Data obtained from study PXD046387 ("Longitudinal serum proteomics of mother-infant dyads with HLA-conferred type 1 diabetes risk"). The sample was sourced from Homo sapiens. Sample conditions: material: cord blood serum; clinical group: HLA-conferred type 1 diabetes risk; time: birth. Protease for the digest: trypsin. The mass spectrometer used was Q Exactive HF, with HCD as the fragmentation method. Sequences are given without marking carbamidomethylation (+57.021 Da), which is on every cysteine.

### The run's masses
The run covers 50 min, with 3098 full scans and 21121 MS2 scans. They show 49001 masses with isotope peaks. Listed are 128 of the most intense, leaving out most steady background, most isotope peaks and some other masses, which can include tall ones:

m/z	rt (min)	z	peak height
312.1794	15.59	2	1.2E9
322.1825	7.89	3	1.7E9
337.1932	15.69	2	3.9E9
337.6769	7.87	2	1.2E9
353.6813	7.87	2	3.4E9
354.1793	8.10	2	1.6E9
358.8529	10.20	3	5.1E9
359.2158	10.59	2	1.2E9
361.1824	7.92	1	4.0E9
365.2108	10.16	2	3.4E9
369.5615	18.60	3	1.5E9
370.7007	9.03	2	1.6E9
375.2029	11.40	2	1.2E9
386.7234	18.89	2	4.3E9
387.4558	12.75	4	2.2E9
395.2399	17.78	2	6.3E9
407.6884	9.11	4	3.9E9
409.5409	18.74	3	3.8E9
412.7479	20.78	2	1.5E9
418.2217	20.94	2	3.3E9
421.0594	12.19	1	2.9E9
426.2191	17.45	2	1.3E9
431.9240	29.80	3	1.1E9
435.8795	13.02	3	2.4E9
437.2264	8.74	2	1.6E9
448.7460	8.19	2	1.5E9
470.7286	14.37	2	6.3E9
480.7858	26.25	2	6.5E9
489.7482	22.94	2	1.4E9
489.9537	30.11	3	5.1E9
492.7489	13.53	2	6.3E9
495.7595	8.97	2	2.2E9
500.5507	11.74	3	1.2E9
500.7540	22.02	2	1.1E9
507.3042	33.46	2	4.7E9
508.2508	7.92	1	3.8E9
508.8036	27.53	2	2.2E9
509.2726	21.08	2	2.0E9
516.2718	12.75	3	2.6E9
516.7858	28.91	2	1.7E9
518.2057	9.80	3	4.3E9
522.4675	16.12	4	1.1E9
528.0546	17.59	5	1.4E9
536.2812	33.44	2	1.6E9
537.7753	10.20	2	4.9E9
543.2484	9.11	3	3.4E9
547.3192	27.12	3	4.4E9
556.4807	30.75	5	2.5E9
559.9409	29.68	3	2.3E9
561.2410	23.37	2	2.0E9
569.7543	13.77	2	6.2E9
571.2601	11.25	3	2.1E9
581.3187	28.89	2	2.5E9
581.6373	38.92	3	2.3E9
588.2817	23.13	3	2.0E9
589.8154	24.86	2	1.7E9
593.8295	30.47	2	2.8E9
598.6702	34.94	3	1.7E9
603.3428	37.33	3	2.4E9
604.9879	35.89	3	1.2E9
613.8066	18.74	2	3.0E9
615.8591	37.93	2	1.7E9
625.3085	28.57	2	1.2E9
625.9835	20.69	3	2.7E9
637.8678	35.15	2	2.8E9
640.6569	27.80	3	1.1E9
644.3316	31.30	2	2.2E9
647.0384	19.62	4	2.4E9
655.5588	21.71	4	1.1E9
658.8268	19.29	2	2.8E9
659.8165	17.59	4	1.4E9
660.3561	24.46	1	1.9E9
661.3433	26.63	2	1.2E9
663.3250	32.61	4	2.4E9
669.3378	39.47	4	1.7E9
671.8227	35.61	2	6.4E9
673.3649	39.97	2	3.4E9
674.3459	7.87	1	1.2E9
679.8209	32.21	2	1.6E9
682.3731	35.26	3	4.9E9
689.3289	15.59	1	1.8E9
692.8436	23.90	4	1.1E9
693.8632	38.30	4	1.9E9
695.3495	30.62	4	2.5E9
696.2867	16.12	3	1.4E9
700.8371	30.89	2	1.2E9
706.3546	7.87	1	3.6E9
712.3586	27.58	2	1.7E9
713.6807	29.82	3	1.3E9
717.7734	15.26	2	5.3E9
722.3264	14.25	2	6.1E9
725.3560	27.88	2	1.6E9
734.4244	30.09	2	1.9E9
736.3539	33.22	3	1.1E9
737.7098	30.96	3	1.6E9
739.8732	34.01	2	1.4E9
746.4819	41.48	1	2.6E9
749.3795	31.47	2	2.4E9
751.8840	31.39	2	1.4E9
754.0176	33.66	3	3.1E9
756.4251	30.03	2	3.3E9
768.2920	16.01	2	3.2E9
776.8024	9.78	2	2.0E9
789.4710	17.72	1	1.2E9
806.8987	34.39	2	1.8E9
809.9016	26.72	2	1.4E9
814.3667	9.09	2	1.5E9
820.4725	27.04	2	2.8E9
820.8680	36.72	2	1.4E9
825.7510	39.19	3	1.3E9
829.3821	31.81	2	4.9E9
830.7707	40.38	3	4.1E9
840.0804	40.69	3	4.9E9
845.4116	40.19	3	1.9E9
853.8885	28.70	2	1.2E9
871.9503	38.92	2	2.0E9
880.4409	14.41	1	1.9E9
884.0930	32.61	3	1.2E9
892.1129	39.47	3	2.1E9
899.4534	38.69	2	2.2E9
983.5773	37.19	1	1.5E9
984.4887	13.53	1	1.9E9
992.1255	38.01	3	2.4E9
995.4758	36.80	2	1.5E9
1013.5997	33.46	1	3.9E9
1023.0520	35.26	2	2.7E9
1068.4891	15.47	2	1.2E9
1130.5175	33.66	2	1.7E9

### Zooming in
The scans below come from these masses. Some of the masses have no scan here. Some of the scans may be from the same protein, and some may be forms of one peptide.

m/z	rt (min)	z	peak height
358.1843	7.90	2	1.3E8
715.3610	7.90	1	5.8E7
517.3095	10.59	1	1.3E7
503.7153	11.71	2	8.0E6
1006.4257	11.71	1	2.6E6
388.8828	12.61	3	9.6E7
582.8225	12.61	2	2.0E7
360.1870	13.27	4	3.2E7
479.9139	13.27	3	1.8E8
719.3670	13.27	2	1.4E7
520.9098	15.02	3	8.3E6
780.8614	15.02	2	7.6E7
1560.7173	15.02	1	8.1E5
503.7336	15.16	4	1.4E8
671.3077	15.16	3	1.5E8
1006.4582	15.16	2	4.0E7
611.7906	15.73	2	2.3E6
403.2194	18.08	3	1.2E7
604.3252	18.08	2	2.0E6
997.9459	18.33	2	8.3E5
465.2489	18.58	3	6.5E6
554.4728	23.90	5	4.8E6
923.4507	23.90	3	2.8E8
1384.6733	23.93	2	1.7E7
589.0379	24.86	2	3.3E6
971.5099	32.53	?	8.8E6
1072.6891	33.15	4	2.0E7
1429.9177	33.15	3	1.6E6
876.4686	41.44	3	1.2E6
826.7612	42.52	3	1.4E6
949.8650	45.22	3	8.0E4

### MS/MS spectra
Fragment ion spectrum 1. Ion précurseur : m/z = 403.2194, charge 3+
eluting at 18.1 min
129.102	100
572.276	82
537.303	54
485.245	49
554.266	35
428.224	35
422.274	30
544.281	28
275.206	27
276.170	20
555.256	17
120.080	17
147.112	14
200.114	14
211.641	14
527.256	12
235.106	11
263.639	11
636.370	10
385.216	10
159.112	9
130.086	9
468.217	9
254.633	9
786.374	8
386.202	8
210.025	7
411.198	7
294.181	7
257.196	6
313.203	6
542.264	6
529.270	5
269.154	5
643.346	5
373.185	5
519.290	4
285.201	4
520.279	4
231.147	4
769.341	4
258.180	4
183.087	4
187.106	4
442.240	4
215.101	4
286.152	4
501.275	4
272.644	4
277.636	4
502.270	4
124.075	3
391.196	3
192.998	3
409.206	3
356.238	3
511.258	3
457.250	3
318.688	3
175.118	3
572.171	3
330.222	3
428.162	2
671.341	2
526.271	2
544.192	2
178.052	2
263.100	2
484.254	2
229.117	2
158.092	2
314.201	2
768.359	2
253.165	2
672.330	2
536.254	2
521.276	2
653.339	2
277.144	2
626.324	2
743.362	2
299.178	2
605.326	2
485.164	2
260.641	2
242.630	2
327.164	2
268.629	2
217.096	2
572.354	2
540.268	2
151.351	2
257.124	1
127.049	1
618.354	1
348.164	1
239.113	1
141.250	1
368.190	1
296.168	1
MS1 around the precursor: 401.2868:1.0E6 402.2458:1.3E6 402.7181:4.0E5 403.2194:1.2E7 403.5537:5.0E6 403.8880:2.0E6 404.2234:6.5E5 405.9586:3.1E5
Best hit: (carb)-RLDGSVDFKK
Probability correct: 0.90
Alternative assignments: n/a
Source protein: Fibrinogen gamma chain (FGG, P02679)
Peak assignments:
immonium F 120.080
y1-H2O 129.102
y1-NH3 130.086
y1 147.112
internal-SV-CO 159.112
internal-SV 187.106
b1 200.114
y3^2+ 211.641
internal-VD 215.101
internal-LD 229.117
internal-DF-CO 235.106
y2-H2O 257.196
y2-NH3 258.180
y4-NH3^2+ 260.641
internal-DF 263.100
y4^2+ 269.154
y2 275.206
internal-FK 276.170
b5-H2O^2+ 277.636
a2 285.201
b2-NH3 296.168
y5^2+ 318.688
internal-DFK 391.196
b3-NH3 411.198
y3 422.274
b3 428.224
a4 457.250
b4-NH3 468.217
b4 485.245
y4-H2O 519.290
y4-NH3 520.279
y4 537.303
a5 544.281
b5-H2O 554.266
b5-NH3 555.256
b5 572.276
y5-H2O 618.354
y5 636.370
a6 643.346
b6-H2O 653.339
b6 671.341
b7-H2O 768.359
b7-NH3 769.341
b7 786.374

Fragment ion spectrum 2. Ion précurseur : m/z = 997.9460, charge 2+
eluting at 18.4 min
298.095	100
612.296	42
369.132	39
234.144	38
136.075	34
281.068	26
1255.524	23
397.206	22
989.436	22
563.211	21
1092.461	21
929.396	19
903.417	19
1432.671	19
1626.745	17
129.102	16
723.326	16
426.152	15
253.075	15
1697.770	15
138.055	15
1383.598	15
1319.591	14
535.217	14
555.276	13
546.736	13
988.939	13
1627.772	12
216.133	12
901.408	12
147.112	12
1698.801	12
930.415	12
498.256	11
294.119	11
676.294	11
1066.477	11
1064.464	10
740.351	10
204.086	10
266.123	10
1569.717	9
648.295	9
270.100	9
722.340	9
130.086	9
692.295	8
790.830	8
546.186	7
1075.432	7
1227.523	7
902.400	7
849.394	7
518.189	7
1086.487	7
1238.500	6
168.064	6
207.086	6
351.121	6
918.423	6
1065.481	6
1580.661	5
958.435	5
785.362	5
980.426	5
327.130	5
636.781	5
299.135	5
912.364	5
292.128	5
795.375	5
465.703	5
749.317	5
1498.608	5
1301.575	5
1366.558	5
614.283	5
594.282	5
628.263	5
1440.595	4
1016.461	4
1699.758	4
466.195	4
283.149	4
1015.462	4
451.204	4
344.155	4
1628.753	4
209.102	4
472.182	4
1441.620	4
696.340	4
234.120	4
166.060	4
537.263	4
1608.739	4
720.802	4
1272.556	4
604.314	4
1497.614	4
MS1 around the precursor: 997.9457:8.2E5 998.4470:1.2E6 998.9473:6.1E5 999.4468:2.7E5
Best hit: CHAGHLN(-nh3)GVYYQGGTYSK
Probability correct: 0.70
Alternative assignments: n/a
Source protein: Fibrinogen gamma chain (FGG, P02679), if the peptide is right
Peak assignments:
y1-H2O 129.102
y1-NH3 130.086
immonium Y 136.075
y1 147.112
internal-HA 209.102
y2-H2O 216.133
y2 234.144
internal-HAG 266.123
a2 270.100
internal-YQ 292.128
b2 298.095
internal-YY-CO 299.135
internal-YY 327.130
internal-QGGT 344.155
b3-H2O 351.121
b3 369.132
y3 397.206
b4 426.152
y4 498.256
a5 535.217
y5-H2O 537.263
b10^2+ 546.736
y5 555.276
b5 563.211
y6-H2O 594.282
y6 612.296
b11^2+ 628.263
b6 676.294
b12^2+ 692.295
b13^2+ 720.802
y7-H2O 722.340
y7-NH3 723.326
y7 740.351
b14^2+ 749.317
y14^2+ 785.362
b15-H2O^2+ 790.830
y16^2+ 849.394
a9 901.408
y8 903.417
b9-NH3 912.364
b9 929.396
prec-H2O^2+ 988.939
prec-NH3^2+ 989.436
a10 1064.464
y9 1066.477
b10-NH3 1075.432
b10 1092.461
a11 1227.523
b11-NH3 1238.500
b11 1255.524
y12-H2O 1301.575
y12 1319.591
b12-NH3 1366.558
y13 1432.671
b13 1440.595
b14 1497.614
b14 13C 1498.608
y14 1569.717
b15-H2O 1580.661
y15-H2O 1608.739
y15 1626.745
y16 1697.770

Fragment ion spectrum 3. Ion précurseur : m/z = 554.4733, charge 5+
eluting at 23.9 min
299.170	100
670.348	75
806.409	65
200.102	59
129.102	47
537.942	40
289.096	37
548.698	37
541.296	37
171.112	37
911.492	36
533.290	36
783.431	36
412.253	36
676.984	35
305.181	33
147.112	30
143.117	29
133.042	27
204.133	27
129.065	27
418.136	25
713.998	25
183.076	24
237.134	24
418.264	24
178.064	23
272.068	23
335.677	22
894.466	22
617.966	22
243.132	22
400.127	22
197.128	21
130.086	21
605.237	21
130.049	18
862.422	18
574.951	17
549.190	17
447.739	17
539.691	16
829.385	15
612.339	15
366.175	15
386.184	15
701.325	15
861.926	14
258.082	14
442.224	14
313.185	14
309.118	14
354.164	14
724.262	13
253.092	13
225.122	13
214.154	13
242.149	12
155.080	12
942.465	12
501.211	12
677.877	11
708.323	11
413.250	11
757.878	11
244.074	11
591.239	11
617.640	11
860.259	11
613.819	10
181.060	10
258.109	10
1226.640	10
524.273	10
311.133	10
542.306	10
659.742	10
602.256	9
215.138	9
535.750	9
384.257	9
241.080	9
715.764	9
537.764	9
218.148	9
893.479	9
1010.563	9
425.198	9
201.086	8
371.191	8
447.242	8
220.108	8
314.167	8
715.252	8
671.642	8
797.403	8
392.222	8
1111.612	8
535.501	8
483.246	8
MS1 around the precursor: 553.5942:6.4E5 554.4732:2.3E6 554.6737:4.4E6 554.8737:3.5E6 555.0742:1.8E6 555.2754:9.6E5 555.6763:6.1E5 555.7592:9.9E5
Best hit: VAQLEAQCQEPCKDTVQIHDITGK
Probability correct: 0.99
Alternative assignments: n/a
Source protein: Fibrinogen gamma chain (FGG, P02679)
Peak assignments:
y1-H2O 129.102
y1-NH3 130.086
immonium C(cam) 133.042
a2 143.117
y1 147.112
b2 171.112
internal-EA-H2O 183.076
internal-IT-H2O 197.128
internal-AQ 200.102
internal-EA 201.086
y2 204.133
internal-QL-CO 214.154
internal-IT 215.138
internal-LE-H2O 225.122
internal-QL 242.149
internal-LE 243.132
internal-HD 253.092
internal-QE 258.109
internal-QC 289.096
b3 299.170
y3 305.181
internal-AQL 313.185
internal-LEA 314.167
y6^2+ 335.677
internal-IHD 366.175
internal-QLE 371.191
a4 384.257
internal-PCK 386.184
y7^2+ 392.222
internal-CQE-H2O 400.127
b4 412.253
internal-CQE 418.136
y4 418.264
y8-H2O^2+ 447.242
y8-NH3^2+ 447.739
internal-PCKD 501.211
b5-NH3 524.273
y5 533.290
y14^3+ 537.942
b5 541.296
internal-PCKDT 602.256
y11^2+ 613.819
y6 670.348
y17^3+ 676.984
internal-PCKDTV 701.325
y13^2+ 757.878
y7 783.431
y14-H2O^2+ 797.403
y14^2+ 806.409
y15-H2O^2+ 861.926
y15-NH3^2+ 862.422
y8-H2O 893.479
y8-NH3 894.466
y8 911.492
y9 1010.563
y10 1111.612
y11 1226.640

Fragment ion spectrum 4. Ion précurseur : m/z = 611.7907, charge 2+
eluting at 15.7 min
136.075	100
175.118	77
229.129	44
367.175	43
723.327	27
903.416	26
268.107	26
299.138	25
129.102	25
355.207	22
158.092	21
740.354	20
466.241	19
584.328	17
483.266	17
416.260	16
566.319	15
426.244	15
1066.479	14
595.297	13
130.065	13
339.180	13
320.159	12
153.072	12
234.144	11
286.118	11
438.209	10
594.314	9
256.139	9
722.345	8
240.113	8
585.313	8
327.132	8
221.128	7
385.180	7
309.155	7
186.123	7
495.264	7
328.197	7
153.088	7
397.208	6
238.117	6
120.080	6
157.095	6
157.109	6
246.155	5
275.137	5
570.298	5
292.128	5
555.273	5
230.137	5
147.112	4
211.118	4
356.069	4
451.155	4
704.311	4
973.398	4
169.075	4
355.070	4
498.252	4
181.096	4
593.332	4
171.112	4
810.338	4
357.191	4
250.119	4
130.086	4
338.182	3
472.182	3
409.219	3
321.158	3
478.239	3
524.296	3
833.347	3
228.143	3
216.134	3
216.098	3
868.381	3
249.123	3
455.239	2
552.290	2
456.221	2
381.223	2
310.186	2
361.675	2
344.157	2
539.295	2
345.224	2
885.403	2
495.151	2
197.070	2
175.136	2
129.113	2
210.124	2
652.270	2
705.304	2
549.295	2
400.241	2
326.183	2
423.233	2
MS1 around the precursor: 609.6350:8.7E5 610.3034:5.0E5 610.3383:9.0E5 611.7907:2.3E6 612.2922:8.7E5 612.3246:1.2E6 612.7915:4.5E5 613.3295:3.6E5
Best hit: GVYYQGGTYSK
Probability correct: 0.99
Alternative assignments: n/a
Source protein: Fibrinogen gamma chain (FGG, P02679)
Peak assignments:
a2 129.102
y1-NH3 130.086
immonium Y 136.075
y1 147.112
b2 157.095
internal-GGT 216.098
y2-H2O 216.134
y2 234.144
b3 320.159
internal-QGGT 344.157
y7-H2O^2+ 361.675
y3 397.208
y4 498.252
y5 555.273
y7-H2O 722.345
y7-NH3 723.327
y7 740.354
y8-H2O 885.403
y8 903.416
y9 1066.479

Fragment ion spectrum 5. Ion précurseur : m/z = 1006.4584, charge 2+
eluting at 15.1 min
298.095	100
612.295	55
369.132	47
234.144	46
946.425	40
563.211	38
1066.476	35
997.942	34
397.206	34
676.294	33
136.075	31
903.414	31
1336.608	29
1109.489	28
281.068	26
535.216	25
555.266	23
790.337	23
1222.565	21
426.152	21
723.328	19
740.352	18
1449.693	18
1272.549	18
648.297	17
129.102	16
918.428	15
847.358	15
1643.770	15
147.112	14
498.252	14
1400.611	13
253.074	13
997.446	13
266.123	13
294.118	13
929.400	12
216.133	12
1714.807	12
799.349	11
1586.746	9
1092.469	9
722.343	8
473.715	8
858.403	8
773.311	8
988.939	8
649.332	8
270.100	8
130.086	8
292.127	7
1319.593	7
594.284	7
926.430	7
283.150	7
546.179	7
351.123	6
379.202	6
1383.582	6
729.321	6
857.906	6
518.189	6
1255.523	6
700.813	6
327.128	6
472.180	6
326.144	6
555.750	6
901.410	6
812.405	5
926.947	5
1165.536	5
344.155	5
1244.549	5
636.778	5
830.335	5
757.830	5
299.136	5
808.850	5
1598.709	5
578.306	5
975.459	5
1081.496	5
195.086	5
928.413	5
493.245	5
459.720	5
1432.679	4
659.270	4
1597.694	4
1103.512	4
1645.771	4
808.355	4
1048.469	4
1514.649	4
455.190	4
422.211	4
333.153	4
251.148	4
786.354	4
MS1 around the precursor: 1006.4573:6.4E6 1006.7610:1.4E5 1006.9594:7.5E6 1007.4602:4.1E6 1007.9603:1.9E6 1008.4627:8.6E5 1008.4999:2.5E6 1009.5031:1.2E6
Compared with scan 4, the neutral mass is about 789.34 Da heavier. Recurring here: that scan's y1, y2, y3, y4, y7, y8 and y9. Shifted by that mass: scan 4's b2 to 946.425 (b9 here), b3 to 1109.489 (b10 here).
Best hit: CHAGHLNGVYYQGGTYSK
Probability correct: 0.99
Alternative assignments: n/a
Source protein: Fibrinogen gamma chain (FGG, P02679)
Peak assignments:
y1-H2O 129.102
y1-NH3 130.086
immonium Y 136.075
y1 147.112
internal-GH 195.086
y2-H2O 216.133
y2 234.144
internal-HL 251.148
internal-HAG 266.123
a2 270.100
internal-YQ 292.127
b2 298.095
internal-QGGT 344.155
b3-H2O 351.123
b3 369.132
y3 397.206
internal-GHLN 422.211
b4 426.152
internal-YYQ 455.190
b9^2+ 473.715
y4 498.252
a5 535.216
b5 563.211
y6-H2O 594.284
y6 612.295
b11^2+ 636.778
a6 648.297
b6 676.294
b12^2+ 700.813
y7-H2O 722.343
y7-NH3 723.328
b13^2+ 729.321
y7 740.352
b14^2+ 757.830
b7-NH3 773.311
b7 790.337
b15-H2O^2+ 799.349
b15^2+ 808.355
b15^2+ 13C 808.850
b8-NH3 830.335
b8 847.358
y16^2+ 857.906
y16^2+ 13C 858.403
y8 903.414
a9 918.428
y17^2+ 926.430
b9-H2O 928.413
b9-NH3 929.400
b9 946.425
prec-H2O^2+ 997.446
prec-NH3^2+ 997.942
y9-H2O 1048.469
y9 1066.476
a10 1081.496
b10-NH3 1092.469
b10 1109.489
y10 1165.536
y11 1222.565
a11 1244.549
b11-NH3 1255.523
b11 1272.549
y12-NH3 1319.593
y12 1336.608
b12-NH3 1383.582
b12 1400.611
y13 1449.693
b14 1514.649
y14 1586.746
b15-H2O 1597.694
b15-H2O 13C 1598.709
y15 1643.770
y16 1714.807

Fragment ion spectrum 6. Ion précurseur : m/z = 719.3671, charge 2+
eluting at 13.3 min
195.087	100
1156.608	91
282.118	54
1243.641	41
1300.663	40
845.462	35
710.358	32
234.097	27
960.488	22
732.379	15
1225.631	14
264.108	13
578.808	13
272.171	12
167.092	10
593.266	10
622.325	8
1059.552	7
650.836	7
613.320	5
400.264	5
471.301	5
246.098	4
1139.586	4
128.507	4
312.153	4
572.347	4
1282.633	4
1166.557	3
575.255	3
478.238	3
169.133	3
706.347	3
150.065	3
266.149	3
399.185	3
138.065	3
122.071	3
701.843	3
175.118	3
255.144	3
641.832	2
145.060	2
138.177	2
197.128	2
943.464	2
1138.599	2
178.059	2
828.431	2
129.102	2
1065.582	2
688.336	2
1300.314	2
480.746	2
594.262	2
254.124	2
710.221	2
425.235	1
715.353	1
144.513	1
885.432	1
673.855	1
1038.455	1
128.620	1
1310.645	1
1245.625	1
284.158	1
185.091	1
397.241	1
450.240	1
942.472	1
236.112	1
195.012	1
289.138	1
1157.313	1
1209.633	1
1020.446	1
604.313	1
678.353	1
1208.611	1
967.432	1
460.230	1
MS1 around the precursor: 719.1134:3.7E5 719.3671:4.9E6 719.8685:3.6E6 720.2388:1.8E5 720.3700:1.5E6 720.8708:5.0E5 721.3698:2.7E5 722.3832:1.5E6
Best hit: HGSPVDICTAKPR
Probability correct: 0.99
Alternative assignments: n/a
Source protein: Antithrombin-III (SERPINC1, P01008)
Peak assignments:
internal-GS 145.060
a2 167.092
internal-PV-CO 169.133
y1 175.118
internal-SP 185.091
b2 195.087
internal-PV 197.128
a3 254.124
y2-NH3 255.144
b3-H2O 264.108
internal-SPV-H2O 266.149
y2 272.171
b3 282.118
internal-SPV 284.158
internal-PVD 312.153
internal-SPVD 399.185
y3 400.264
internal-PVDI 425.235
a5 450.240
b5-H2O 460.230
y4 471.301
b5 478.238
y8^2+ 480.746
y5 572.347
b6-H2O 575.255
y10^2+ 578.808
b6 593.266
y11-H2O^2+ 613.320
y11^2+ 622.325
y12-H2O^2+ 641.832
y12^2+ 650.836
a7 678.353
b7-H2O 688.336
b7 706.347
prec-H2O^2+ 710.358
y6-NH3 715.353
y6 732.379
y7-NH3 828.431
y7 845.462
y8-H2O 942.472
y8-NH3 943.464
y8 960.488
b9 967.432
b10-H2O 1020.446
b10 1038.455
y9 1059.552
y10-H2O 1138.599
y10-NH3 1139.586
y10 1156.608
b11 1166.557
y11-H2O 1225.631
y11 1243.641
y12 1300.663

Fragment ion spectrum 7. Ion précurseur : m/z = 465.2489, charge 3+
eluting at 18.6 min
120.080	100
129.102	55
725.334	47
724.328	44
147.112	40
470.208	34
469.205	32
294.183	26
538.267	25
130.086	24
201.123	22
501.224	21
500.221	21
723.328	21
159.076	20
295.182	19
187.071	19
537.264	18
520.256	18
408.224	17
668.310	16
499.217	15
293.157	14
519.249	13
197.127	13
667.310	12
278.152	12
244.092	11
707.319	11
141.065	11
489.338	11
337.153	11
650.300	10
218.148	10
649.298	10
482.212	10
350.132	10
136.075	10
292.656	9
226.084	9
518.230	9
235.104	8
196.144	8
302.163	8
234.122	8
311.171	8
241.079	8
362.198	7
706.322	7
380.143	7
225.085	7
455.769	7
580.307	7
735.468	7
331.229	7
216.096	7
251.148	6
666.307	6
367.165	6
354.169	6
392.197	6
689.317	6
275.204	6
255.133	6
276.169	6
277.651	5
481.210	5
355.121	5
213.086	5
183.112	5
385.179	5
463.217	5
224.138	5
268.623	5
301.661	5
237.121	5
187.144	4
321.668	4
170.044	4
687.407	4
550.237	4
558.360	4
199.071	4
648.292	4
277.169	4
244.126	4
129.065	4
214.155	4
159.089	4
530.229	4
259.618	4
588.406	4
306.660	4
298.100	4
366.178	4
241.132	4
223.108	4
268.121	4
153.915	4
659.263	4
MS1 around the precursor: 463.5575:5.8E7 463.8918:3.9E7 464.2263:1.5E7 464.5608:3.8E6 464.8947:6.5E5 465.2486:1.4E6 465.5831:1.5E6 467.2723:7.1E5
Best hit: TNAENEFVTIKK
Probability correct: 0.80
Alternative assignments: n/a
Source protein: Keratin, type II cytoskeletal 1 (KRT1, P04264) (or a close relative), a common contaminant, if the peptide is right
Peak assignments:
immonium F 120.080
y1-H2O 129.102
y1-NH3 130.086
y1 147.112
b2-NH3 199.071
b2 216.096
y2 275.204
y4 489.338
b5 530.229
y5 588.406
b6 659.263
y6 735.468

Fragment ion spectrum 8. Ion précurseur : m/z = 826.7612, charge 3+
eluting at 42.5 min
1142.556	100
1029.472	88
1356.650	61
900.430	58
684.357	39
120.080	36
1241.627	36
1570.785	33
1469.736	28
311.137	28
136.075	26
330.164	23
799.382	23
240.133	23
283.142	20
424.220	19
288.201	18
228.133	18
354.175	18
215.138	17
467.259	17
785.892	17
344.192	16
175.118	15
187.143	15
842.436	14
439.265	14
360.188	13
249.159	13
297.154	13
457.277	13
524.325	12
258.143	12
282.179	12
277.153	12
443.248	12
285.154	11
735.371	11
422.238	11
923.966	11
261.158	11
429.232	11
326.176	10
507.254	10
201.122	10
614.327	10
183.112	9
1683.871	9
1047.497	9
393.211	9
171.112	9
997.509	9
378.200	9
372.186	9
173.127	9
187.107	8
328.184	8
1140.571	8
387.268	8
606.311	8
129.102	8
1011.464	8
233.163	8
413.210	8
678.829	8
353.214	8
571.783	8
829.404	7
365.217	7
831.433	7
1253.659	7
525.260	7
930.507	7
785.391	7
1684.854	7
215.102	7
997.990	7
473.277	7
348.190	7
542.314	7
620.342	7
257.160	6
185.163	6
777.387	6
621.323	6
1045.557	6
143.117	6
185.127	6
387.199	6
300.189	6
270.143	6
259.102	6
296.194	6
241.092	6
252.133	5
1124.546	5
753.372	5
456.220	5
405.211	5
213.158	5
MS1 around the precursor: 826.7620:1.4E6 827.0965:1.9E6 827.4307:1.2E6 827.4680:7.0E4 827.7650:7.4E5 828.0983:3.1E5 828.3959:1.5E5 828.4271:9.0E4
Best hit: GGLGSLFYLTLDVLETDCHVLR
Probability correct: 0.99
Alternative assignments: n/a
Source protein: Fetuin-B (FETUB, Q9UGM5)
Peak assignments:
immonium F 120.080
immonium Y 136.075
internal-GL-CO 143.117
internal-GL 171.112
internal-SL-CO 173.127
y1 175.118
internal-SL-H2O 183.112
internal-VL-CO 185.163
internal-DV-CO 187.107
internal-LT-CO 187.143
internal-SL 201.122
internal-VL 213.158
internal-DV 215.102
internal-LT 215.138
b3 228.133
internal-LF-CO 233.163
internal-LGS-H2O 240.133
internal-YL-CO 249.159
a4 257.160
internal-LGS 258.143
internal-LF 261.158
internal-YL 277.153
internal-FY-CO 283.142
b4 285.154
y2 288.201
internal-FY 311.137
internal-LDV 328.184
internal-TLD 330.164
a5 344.192
internal-SLF 348.190
b5-H2O 354.175
internal-YLT-H2O 360.188
b5 372.186
internal-YLT 378.200
y3 387.268
internal-GSLF 405.211
internal-LFY 424.220
internal-TLDV 429.232
internal-LTLD 443.248
b6-H2O 467.259
y4 524.325
y9^2+ 571.783
b7-H2O 614.327
y11^2+ 678.829
y5 684.357
y12^2+ 735.371
b8-H2O 777.387
y13^2+ 785.892
y6 799.382
y14^2+ 842.436
y7 900.430
y15^2+ 923.966
y16^2+ 997.509
y8-H2O 1011.464
y8 1029.472
y9-H2O 1124.546
y9 1142.556
y10 1241.627
y11 1356.650
y12 1469.736
y13 1570.785
y14 1683.871

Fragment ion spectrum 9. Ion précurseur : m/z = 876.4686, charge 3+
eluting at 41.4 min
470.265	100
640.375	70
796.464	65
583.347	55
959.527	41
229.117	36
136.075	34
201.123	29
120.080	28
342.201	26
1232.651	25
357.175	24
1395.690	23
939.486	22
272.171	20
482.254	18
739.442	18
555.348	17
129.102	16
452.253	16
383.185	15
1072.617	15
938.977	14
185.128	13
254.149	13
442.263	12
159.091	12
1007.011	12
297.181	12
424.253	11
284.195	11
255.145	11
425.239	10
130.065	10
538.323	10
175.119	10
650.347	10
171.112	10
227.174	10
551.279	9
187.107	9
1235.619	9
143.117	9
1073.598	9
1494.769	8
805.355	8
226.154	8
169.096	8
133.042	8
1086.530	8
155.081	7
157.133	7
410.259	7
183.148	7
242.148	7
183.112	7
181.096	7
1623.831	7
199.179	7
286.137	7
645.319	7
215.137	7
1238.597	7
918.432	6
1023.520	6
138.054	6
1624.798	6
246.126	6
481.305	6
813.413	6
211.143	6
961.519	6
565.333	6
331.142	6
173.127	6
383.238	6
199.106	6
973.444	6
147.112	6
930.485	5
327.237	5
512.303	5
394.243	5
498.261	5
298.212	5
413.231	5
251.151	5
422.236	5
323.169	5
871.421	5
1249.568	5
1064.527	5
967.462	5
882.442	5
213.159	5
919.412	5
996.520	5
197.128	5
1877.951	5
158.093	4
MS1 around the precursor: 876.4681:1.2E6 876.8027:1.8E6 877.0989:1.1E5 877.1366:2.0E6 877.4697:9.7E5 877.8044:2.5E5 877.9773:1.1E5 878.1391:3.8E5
Best hit: DLLAGLPAPGVEVYCLYGVGLPTPR
Probability correct: 0.99
Alternative assignments: n/a
Source protein: Phosphatidylcholine-sterol acyltransferase (LCAT, P04180)
Peak assignments:
immonium C(cam) 133.042
immonium Y 136.075
internal-GL-CO 143.117
internal-PG 155.081
internal-LA-CO 157.133
y1-NH3 158.093
internal-PA 169.096
internal-GL 171.112
y1 175.119
internal-PT-H2O 181.096
internal-LP-CO 183.148
internal-LA 185.128
internal-PT 199.106
internal-LL-CO 199.179
a2 201.123
internal-LP 211.143
internal-LL 227.174
b2 229.117
internal-LAG 242.148
internal-PGV 254.149
y2-NH3 255.145
y2 272.171
internal-GVE 286.137
internal-LLA 298.212
internal-PAPG 323.169
b3 342.201
b4 413.231
internal-PAPGV 422.236
a5 442.263
b5-H2O 452.253
b5 470.265
internal-PAPGVE 551.279
a6 555.348
b6-H2O 565.333
b6 583.347
y6 640.375
internal-PGVEVY 645.319
y7 739.442
y8 796.464
y17-NH3^2+ 930.485
y17^2+ 938.977
y17^2+ 13C 939.486
y9 959.527
y10 1072.617
y11 1232.651
y12 1395.690
y13 1494.769
y14 1623.831

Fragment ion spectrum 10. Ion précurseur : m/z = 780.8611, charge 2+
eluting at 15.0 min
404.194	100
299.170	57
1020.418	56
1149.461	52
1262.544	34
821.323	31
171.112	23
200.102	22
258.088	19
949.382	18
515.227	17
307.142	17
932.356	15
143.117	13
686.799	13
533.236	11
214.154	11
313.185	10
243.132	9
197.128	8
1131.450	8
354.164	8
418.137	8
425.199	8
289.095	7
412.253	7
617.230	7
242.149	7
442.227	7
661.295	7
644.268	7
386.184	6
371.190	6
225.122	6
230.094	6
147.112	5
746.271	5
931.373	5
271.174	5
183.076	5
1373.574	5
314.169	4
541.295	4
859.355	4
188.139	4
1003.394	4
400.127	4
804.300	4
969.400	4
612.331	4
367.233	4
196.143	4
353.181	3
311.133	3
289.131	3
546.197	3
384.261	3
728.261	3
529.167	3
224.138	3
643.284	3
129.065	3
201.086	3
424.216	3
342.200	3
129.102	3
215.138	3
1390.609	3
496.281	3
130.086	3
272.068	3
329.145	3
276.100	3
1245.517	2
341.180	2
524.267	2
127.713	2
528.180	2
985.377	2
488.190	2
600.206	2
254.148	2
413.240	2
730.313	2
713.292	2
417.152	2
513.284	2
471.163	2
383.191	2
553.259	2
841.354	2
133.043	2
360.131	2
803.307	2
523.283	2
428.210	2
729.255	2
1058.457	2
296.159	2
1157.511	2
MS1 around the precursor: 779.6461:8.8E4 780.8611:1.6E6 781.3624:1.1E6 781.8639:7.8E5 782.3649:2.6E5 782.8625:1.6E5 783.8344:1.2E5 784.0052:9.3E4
Compared with scan 3, the neutral mass is about 1207.62 Da lighter. Recurring here: scan 3's b2, b3, b4, b5 and y1.
Best hit: VAQLEAQCQEPCK
Probability correct: 0.99
Alternative assignments: n/a
Source protein: Fibrinogen gamma chain (FGG, P02679)
Peak assignments:
y1-H2O 129.102
y1-NH3 130.086
immonium C(cam) 133.043
a2 143.117
y1 147.112
b2 171.112
internal-EA-H2O 183.076
internal-AQ 200.102
internal-EA 201.086
internal-QL-CO 214.154
internal-LE-CO 215.138
internal-LE-H2O 225.122
internal-PC-CO 230.094
internal-QL 242.149
internal-LE 243.132
internal-PC 258.088
a3 271.174
internal-QC 289.095
y2-H2O 289.131
internal-LEA-H2O 296.159
b3 299.170
y2 307.142
internal-EAQ-H2O 311.133
internal-AQL 313.185
internal-LEA 314.169
internal-EAQ 329.145
internal-QLE-H2O 353.181
internal-AQC 360.131
internal-QLE 371.190
a4 384.261
y3-H2O 386.184
internal-CQE-H2O 400.127
y3 404.194
b4 412.253
internal-QCQ 417.152
internal-CQE 418.137
internal-AQLE 442.227
internal-AQCQ 488.190
y4-H2O 515.227
b5-H2O 523.283
b5-NH3 524.267
y4 533.236
b5 541.295
internal-QCQE 546.197
b6 612.331
y5-H2O 643.284
y5-NH3 644.268
y5 661.295
y11-H2O^2+ 686.799
y6-H2O 803.307
y6-NH3 804.300
y6 821.323
y7-H2O 931.373
y7-NH3 932.356
y7 949.382
y8-NH3 1003.394
y8 1020.418
y9-H2O 1131.450
y9 1149.461
b10 1157.511
y10-NH3 1245.517
y10 1262.544
y11-NH3 1373.574
y11 1390.609

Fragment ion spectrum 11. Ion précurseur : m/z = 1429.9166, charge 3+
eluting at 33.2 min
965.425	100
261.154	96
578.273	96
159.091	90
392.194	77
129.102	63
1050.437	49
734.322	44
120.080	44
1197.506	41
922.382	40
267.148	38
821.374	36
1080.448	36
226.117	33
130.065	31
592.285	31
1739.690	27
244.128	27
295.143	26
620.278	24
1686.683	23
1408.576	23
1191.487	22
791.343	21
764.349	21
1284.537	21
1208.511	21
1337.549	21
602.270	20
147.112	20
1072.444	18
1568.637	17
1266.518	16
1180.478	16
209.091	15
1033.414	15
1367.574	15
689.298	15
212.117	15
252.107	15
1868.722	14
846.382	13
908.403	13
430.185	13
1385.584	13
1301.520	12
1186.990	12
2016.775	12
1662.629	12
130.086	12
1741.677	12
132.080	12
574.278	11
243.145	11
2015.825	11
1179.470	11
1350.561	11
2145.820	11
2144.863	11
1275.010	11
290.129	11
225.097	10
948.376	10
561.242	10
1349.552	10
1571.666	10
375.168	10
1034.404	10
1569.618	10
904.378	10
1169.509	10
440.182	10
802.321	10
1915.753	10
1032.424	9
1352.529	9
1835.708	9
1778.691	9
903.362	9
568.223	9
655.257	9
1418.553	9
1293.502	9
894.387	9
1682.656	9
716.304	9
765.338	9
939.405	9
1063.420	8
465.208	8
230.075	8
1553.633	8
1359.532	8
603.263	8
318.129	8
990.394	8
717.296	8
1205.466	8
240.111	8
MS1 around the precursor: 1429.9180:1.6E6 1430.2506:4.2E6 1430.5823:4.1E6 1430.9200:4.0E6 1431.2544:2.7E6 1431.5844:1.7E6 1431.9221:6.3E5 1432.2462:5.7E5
Best hit: FFTSHNGMQFSTWDNDNDKFEGNCAEQDGSGWWMNK
Probability correct: 0.99
Alternative assignments: n/a
Source protein: Fibrinogen gamma chain (FGG, P02679)
Peak assignments:
immonium F 120.080
y1-H2O 129.102
y1-NH3 130.086
y1 147.112
immonium W 159.091
internal-SH 225.097
internal-DN 230.075
y2-H2O 243.145
y2-NH3 244.128
internal-HN 252.107
y2 261.154
a2 267.148
b2 295.143
y3-NH3 375.168
y3 392.194
internal-GWW 430.185
b4-H2O 465.208
y4-NH3 561.242
y4 578.273
a5 592.285
b5-H2O 602.270
b5 620.278
b6-H2O 716.304
b6-NH3 717.296
b6 734.322
y5 764.349
b7 791.343
y6 821.374
a8 894.387
b8-H2O 904.378
y7 908.403
b8 922.382
y8 965.425
b9-H2O 1032.424
b9-NH3 1033.414
b9 1050.437
y9-NH3 1063.420
y18^2+ 1072.444
y9 1080.448
a10 1169.509
b10-NH3 1180.478
y20^2+ 1186.990
y10-NH3 1191.487
b10 1197.506
y10 1208.511
b11-H2O 1266.518
b21^2+ 1275.010
b11 1284.537
y22^2+ 1301.520
y11 1337.549
b12-H2O 1367.574
b12 1385.584
y12 1408.576
b13 1571.666
y14 1682.656
b14 1686.683
y15 1739.690
y16 1868.722
b16 1915.753

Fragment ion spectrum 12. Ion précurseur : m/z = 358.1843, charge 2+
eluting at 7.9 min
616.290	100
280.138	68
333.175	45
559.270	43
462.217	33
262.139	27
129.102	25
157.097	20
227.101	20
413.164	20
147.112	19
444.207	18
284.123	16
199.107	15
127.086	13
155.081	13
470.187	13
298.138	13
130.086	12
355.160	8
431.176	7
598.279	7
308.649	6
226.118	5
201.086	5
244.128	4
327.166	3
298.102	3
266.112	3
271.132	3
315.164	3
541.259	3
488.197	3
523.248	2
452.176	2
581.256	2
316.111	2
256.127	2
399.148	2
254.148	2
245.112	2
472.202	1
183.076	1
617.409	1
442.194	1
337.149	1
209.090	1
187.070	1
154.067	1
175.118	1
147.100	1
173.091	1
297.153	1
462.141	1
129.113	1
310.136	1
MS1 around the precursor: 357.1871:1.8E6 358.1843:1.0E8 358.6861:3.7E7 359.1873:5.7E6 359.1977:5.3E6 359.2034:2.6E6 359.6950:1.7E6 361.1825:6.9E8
Best hit: VGPEADK
Probability correct: 0.99
Alternative assignments: n/a
Source protein: Fibrinogen gamma chain (FGG, P02679)
Peak assignments:
internal-GP-CO 127.086
a2 129.102
y1-NH3 130.086
y1 147.112
internal-GP 155.081
b2 157.097
internal-EA-CO 173.091
internal-EA-H2O 183.076
internal-AD 187.070
internal-PE-CO 199.107
internal-EA 201.086
internal-PE-H2O 209.090
internal-PE 227.101
y2-H2O 244.128
y2-NH3 245.112
b3 254.148
y2 262.139
internal-GPE-H2O 266.112
y5-H2O^2+ 271.132
y5^2+ 280.138
internal-GPE 284.123
internal-EAD-H2O 298.102
internal-PEA 298.138
y6^2+ 308.649
y3-H2O 315.164
internal-EAD 316.111
y3 333.175
internal-GPEA 355.160
internal-PEAD 413.164
y4-H2O 444.207
y4 462.217
y5-H2O 541.259
y5 559.270
y6-H2O 598.279
y6 616.290

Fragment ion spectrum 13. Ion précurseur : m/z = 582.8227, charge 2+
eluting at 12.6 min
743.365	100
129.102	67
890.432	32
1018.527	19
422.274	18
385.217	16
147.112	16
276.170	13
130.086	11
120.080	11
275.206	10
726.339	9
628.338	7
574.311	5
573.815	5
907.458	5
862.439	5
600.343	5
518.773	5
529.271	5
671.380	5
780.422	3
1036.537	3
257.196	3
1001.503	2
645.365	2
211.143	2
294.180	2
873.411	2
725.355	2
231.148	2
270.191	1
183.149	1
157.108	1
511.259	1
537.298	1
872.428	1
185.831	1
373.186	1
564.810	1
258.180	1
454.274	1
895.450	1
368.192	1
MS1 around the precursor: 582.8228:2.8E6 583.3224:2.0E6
Against scan 1, this peptide measures about 43.01 Da lighter. Recurring here: that scan's y1, y2, y3 and y4. Shifted by that mass: scan 1's b3 to 385.217, b5 to 529.271, b6 to 628.338, b7 to 743.365.
Best hit: RLDGSVDFKK
Probability correct: 0.99
Alternative assignments: n/a
Source protein: Fibrinogen gamma chain (FGG, P02679)
Peak assignments:
immonium F 120.080
y1-H2O 129.102
y1-NH3 130.086
y1 147.112
y2-H2O 257.196
y2-NH3 258.180
b2 270.191
y2 275.206
internal-FK 276.170
b3-NH3 368.192
b3 385.217
y3 422.274
b5-H2O 511.259
b5 529.271
y4 537.298
prec-H2O^2+ 573.815
prec-NH3^2+ 574.311
a6 600.343
b6 628.338
b7-H2O 725.355
b7-NH3 726.339
b7 743.365
y7 780.422
a8 862.439
b8-H2O 872.428
b8-NH3 873.411
b8 890.432
y8 895.450
b9-NH3 1001.503
b9 1018.527

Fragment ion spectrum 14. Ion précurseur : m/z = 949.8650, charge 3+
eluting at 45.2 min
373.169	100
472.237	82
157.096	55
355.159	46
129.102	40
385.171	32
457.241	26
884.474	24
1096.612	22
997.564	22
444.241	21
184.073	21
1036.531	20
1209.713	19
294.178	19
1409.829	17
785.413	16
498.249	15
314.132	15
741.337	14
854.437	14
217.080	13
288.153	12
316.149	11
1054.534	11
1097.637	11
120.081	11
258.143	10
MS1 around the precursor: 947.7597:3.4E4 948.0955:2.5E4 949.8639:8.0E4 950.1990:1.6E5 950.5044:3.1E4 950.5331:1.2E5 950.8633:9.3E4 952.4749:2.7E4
Best hit: (carb)-ITDVIPSEAINELTVLVLVNTIYFK
Probability correct: 0.40
Alternative assignments: n/a
Source protein: Antithrombin-III (SERPINC1, P01008), if the peptide is right
Peak assignments:
immonium F 120.081
a1 129.102
b1 157.096
internal-TD 217.080
b2 258.143
y2 294.178
internal-PSE 314.132
internal-TDV 316.149
b3-H2O 355.159
b3 373.169
internal-PSEA 385.171
a4 444.241
y3 457.241
b4 472.237
internal-PSEAI 498.249
y6 785.413
y7 884.474
y8 997.564
y10 1209.713
y12 1409.829

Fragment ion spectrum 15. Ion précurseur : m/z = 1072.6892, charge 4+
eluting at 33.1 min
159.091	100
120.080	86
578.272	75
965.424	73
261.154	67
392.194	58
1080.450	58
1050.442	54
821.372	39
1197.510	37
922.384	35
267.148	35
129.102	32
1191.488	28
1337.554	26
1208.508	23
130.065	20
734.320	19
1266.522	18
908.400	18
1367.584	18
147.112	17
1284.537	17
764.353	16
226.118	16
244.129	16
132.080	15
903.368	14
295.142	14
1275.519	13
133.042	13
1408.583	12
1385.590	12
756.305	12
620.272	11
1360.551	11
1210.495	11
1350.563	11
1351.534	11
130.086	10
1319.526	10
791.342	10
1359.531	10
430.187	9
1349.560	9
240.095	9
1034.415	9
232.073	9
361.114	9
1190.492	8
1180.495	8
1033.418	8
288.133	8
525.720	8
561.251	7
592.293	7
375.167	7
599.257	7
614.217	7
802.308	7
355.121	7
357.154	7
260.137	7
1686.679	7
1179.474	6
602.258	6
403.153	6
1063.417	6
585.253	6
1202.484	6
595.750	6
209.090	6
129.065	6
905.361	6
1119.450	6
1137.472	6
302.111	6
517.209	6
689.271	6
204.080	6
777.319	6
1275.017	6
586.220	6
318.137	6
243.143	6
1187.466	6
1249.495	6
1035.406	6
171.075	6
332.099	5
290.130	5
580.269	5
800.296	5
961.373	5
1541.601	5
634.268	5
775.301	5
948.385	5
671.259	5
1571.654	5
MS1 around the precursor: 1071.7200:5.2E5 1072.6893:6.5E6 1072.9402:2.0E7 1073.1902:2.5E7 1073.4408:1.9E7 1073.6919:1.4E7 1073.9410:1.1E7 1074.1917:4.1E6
The same neutral mass as scan 11, in a different charge state and at about the same time. Recurring here: that scan's y5, y6, y7, y8, y9, y10, y11 and y12.
Best hit: FFTSHNGMQFSTWDNDNDKFEGNCAEQDGSGWWMNK
Probability correct: 0.99
Alternative assignments: n/a
Source protein: Fibrinogen gamma chain (FGG, P02679)
Peak assignments:
immonium F 120.080
y1-H2O 129.102
y1-NH3 130.086
immonium C(cam) 133.042
y1 147.112
immonium W 159.091
internal-CA-CO 204.080
internal-CA 232.073
y2-H2O 243.143
y2-NH3 244.129
internal-TW-CO 260.137
y2 261.154
a2 267.148
internal-TW 288.133
b2 295.142
internal-WD 302.111
internal-GNC 332.099
internal-CAE 361.114
y3-NH3 375.167
y3 392.194
internal-GWW 430.187
b9-NH3^2+ 517.209
b9^2+ 525.720
y4-NH3 561.251
y4 578.272
y10-H2O^2+ 595.750
b10^2+ 599.257
b5 620.272
b6 734.320
y5 764.353
b7 791.342
y6 821.372
b8-NH3 905.361
y7 908.400
b8 922.384
y8 965.424
b9-NH3 1033.418
b9-NH3 13C 1034.415
b9 1050.442
y9-NH3 1063.417
y9 1080.450
y10-H2O 1190.492
y10-NH3 1191.488
b10 1197.510
y10 1208.508
b20^2+ 1210.495
b11-H2O 1266.522
b21^2+ 1275.017
b21^2+ 13C 1275.519
b11 1284.537
y11 1337.554
b23-H2O^2+ 1351.534
b23^2+ 1360.551
b12-H2O 1367.584
b12 1385.590
y12 1408.583
b13 1571.654
b14 1686.679

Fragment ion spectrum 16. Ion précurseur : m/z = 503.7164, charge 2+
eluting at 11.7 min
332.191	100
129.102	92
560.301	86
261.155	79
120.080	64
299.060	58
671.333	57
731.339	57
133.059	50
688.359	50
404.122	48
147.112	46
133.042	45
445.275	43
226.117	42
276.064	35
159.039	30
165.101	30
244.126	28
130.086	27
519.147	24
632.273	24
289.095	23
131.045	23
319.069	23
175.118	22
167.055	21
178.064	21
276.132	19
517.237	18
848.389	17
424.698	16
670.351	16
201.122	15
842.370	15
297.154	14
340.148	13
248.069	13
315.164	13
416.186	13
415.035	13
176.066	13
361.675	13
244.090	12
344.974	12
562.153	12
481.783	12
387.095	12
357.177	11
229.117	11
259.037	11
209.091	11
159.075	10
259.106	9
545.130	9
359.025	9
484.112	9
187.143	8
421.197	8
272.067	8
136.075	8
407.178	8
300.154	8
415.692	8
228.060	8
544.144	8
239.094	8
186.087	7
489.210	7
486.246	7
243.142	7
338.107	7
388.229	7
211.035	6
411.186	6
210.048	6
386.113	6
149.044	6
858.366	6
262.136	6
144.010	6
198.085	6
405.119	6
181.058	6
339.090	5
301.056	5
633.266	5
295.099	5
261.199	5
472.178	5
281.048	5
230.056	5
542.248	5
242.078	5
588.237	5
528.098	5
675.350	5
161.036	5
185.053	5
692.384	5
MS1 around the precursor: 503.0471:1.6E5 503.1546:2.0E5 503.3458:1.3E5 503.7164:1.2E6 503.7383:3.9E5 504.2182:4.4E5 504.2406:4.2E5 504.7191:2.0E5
Best hit: (carb)-DCQDIANK
Probability correct: 0.85
Alternative assignments: n/a
Source protein: Fibrinogen gamma chain (FGG, P02679)
Peak assignments:
y1-H2O 129.102
y1-NH3 130.086
a1 131.045
immonium C(cam) 133.042
y1 147.112
b1 159.039
y2-H2O 243.142
y2-NH3 244.126
y2 261.155
internal-DIA 300.154
b2-H2O 301.056
y3-NH3 315.164
b2 319.069
y3 332.191
internal-QDI 357.177
internal-CQD 404.122
y7-H2O^2+ 415.692
y7-NH3^2+ 416.186
y7^2+ 424.698
y4 445.275
b4-H2O 544.144
b4-NH3 545.130
y5 560.301
b4 562.153
y6-H2O 670.351
y6-NH3 671.333
y6 688.359
y7 848.389

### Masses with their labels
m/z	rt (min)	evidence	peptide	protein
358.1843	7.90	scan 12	VGPEADK	FGG
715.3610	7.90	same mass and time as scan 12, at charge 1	VGPEADK	FGG
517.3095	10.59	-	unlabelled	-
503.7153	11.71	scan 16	(carb)-DCQDIANK	FGG
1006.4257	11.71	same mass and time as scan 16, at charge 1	(carb)-DCQDIANK	FGG
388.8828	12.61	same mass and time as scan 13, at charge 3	RLDGSVDFKK	FGG
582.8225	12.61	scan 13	RLDGSVDFKK	FGG
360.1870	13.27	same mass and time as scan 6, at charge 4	HGSPVDICTAKPR	SERPINC1
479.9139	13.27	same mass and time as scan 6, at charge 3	HGSPVDICTAKPR	SERPINC1
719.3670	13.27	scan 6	HGSPVDICTAKPR	SERPINC1
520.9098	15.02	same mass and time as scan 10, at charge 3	VAQLEAQCQEPCK	FGG
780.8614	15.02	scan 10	VAQLEAQCQEPCK	FGG
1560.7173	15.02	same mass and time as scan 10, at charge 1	VAQLEAQCQEPCK	FGG
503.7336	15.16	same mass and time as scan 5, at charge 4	CHAGHLNGVYYQGGTYSK	FGG
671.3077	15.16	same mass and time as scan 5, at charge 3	CHAGHLNGVYYQGGTYSK	FGG
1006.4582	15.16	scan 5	CHAGHLNGVYYQGGTYSK	FGG
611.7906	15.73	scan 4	GVYYQGGTYSK	FGG
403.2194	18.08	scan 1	(carb)-RLDGSVDFKK	FGG
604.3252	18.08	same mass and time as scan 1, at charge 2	(carb)-RLDGSVDFKK	FGG
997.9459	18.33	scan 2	CHAGHLN(-nh3)GVYYQGGTYSK (uncertain)	FGG, if the peptide is right
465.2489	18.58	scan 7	TNAENEFVTIKK (uncertain)	KRT1 (or a close relative), a contaminant, if the peptide is right
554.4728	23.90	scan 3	VAQLEAQCQEPCKDTVQIHDITGK	FGG
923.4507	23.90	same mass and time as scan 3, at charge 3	VAQLEAQCQEPCKDTVQIHDITGK	FGG
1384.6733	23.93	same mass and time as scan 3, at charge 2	VAQLEAQCQEPCKDTVQIHDITGK	FGG
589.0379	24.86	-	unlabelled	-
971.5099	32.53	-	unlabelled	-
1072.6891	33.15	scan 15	FFTSHNGMQFSTWDNDNDKFEGNCAEQDGSGWWMNK	FGG
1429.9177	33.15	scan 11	FFTSHNGMQFSTWDNDNDKFEGNCAEQDGSGWWMNK	FGG
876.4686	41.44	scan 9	DLLAGLPAPGVEVYCLYGVGLPTPR	LCAT
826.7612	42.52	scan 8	GGLGSLFYLTLDVLETDCHVLR	FETUB
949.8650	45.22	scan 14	(carb)-ITDVIPSEAINELTVLVLVNTIYFK (only a guess)	SERPINC1, if the peptide is right

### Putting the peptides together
- Scans 1, 3, 4, 5, 10, 11, 12, 13, 15 and 16: 8 peptides of Fibrinogen gamma chain (FGG, P02679). These scans cover residues 154-185, 223-232, 293-299 and 329-382 of its 453 residues. Scan 2 may belong here too.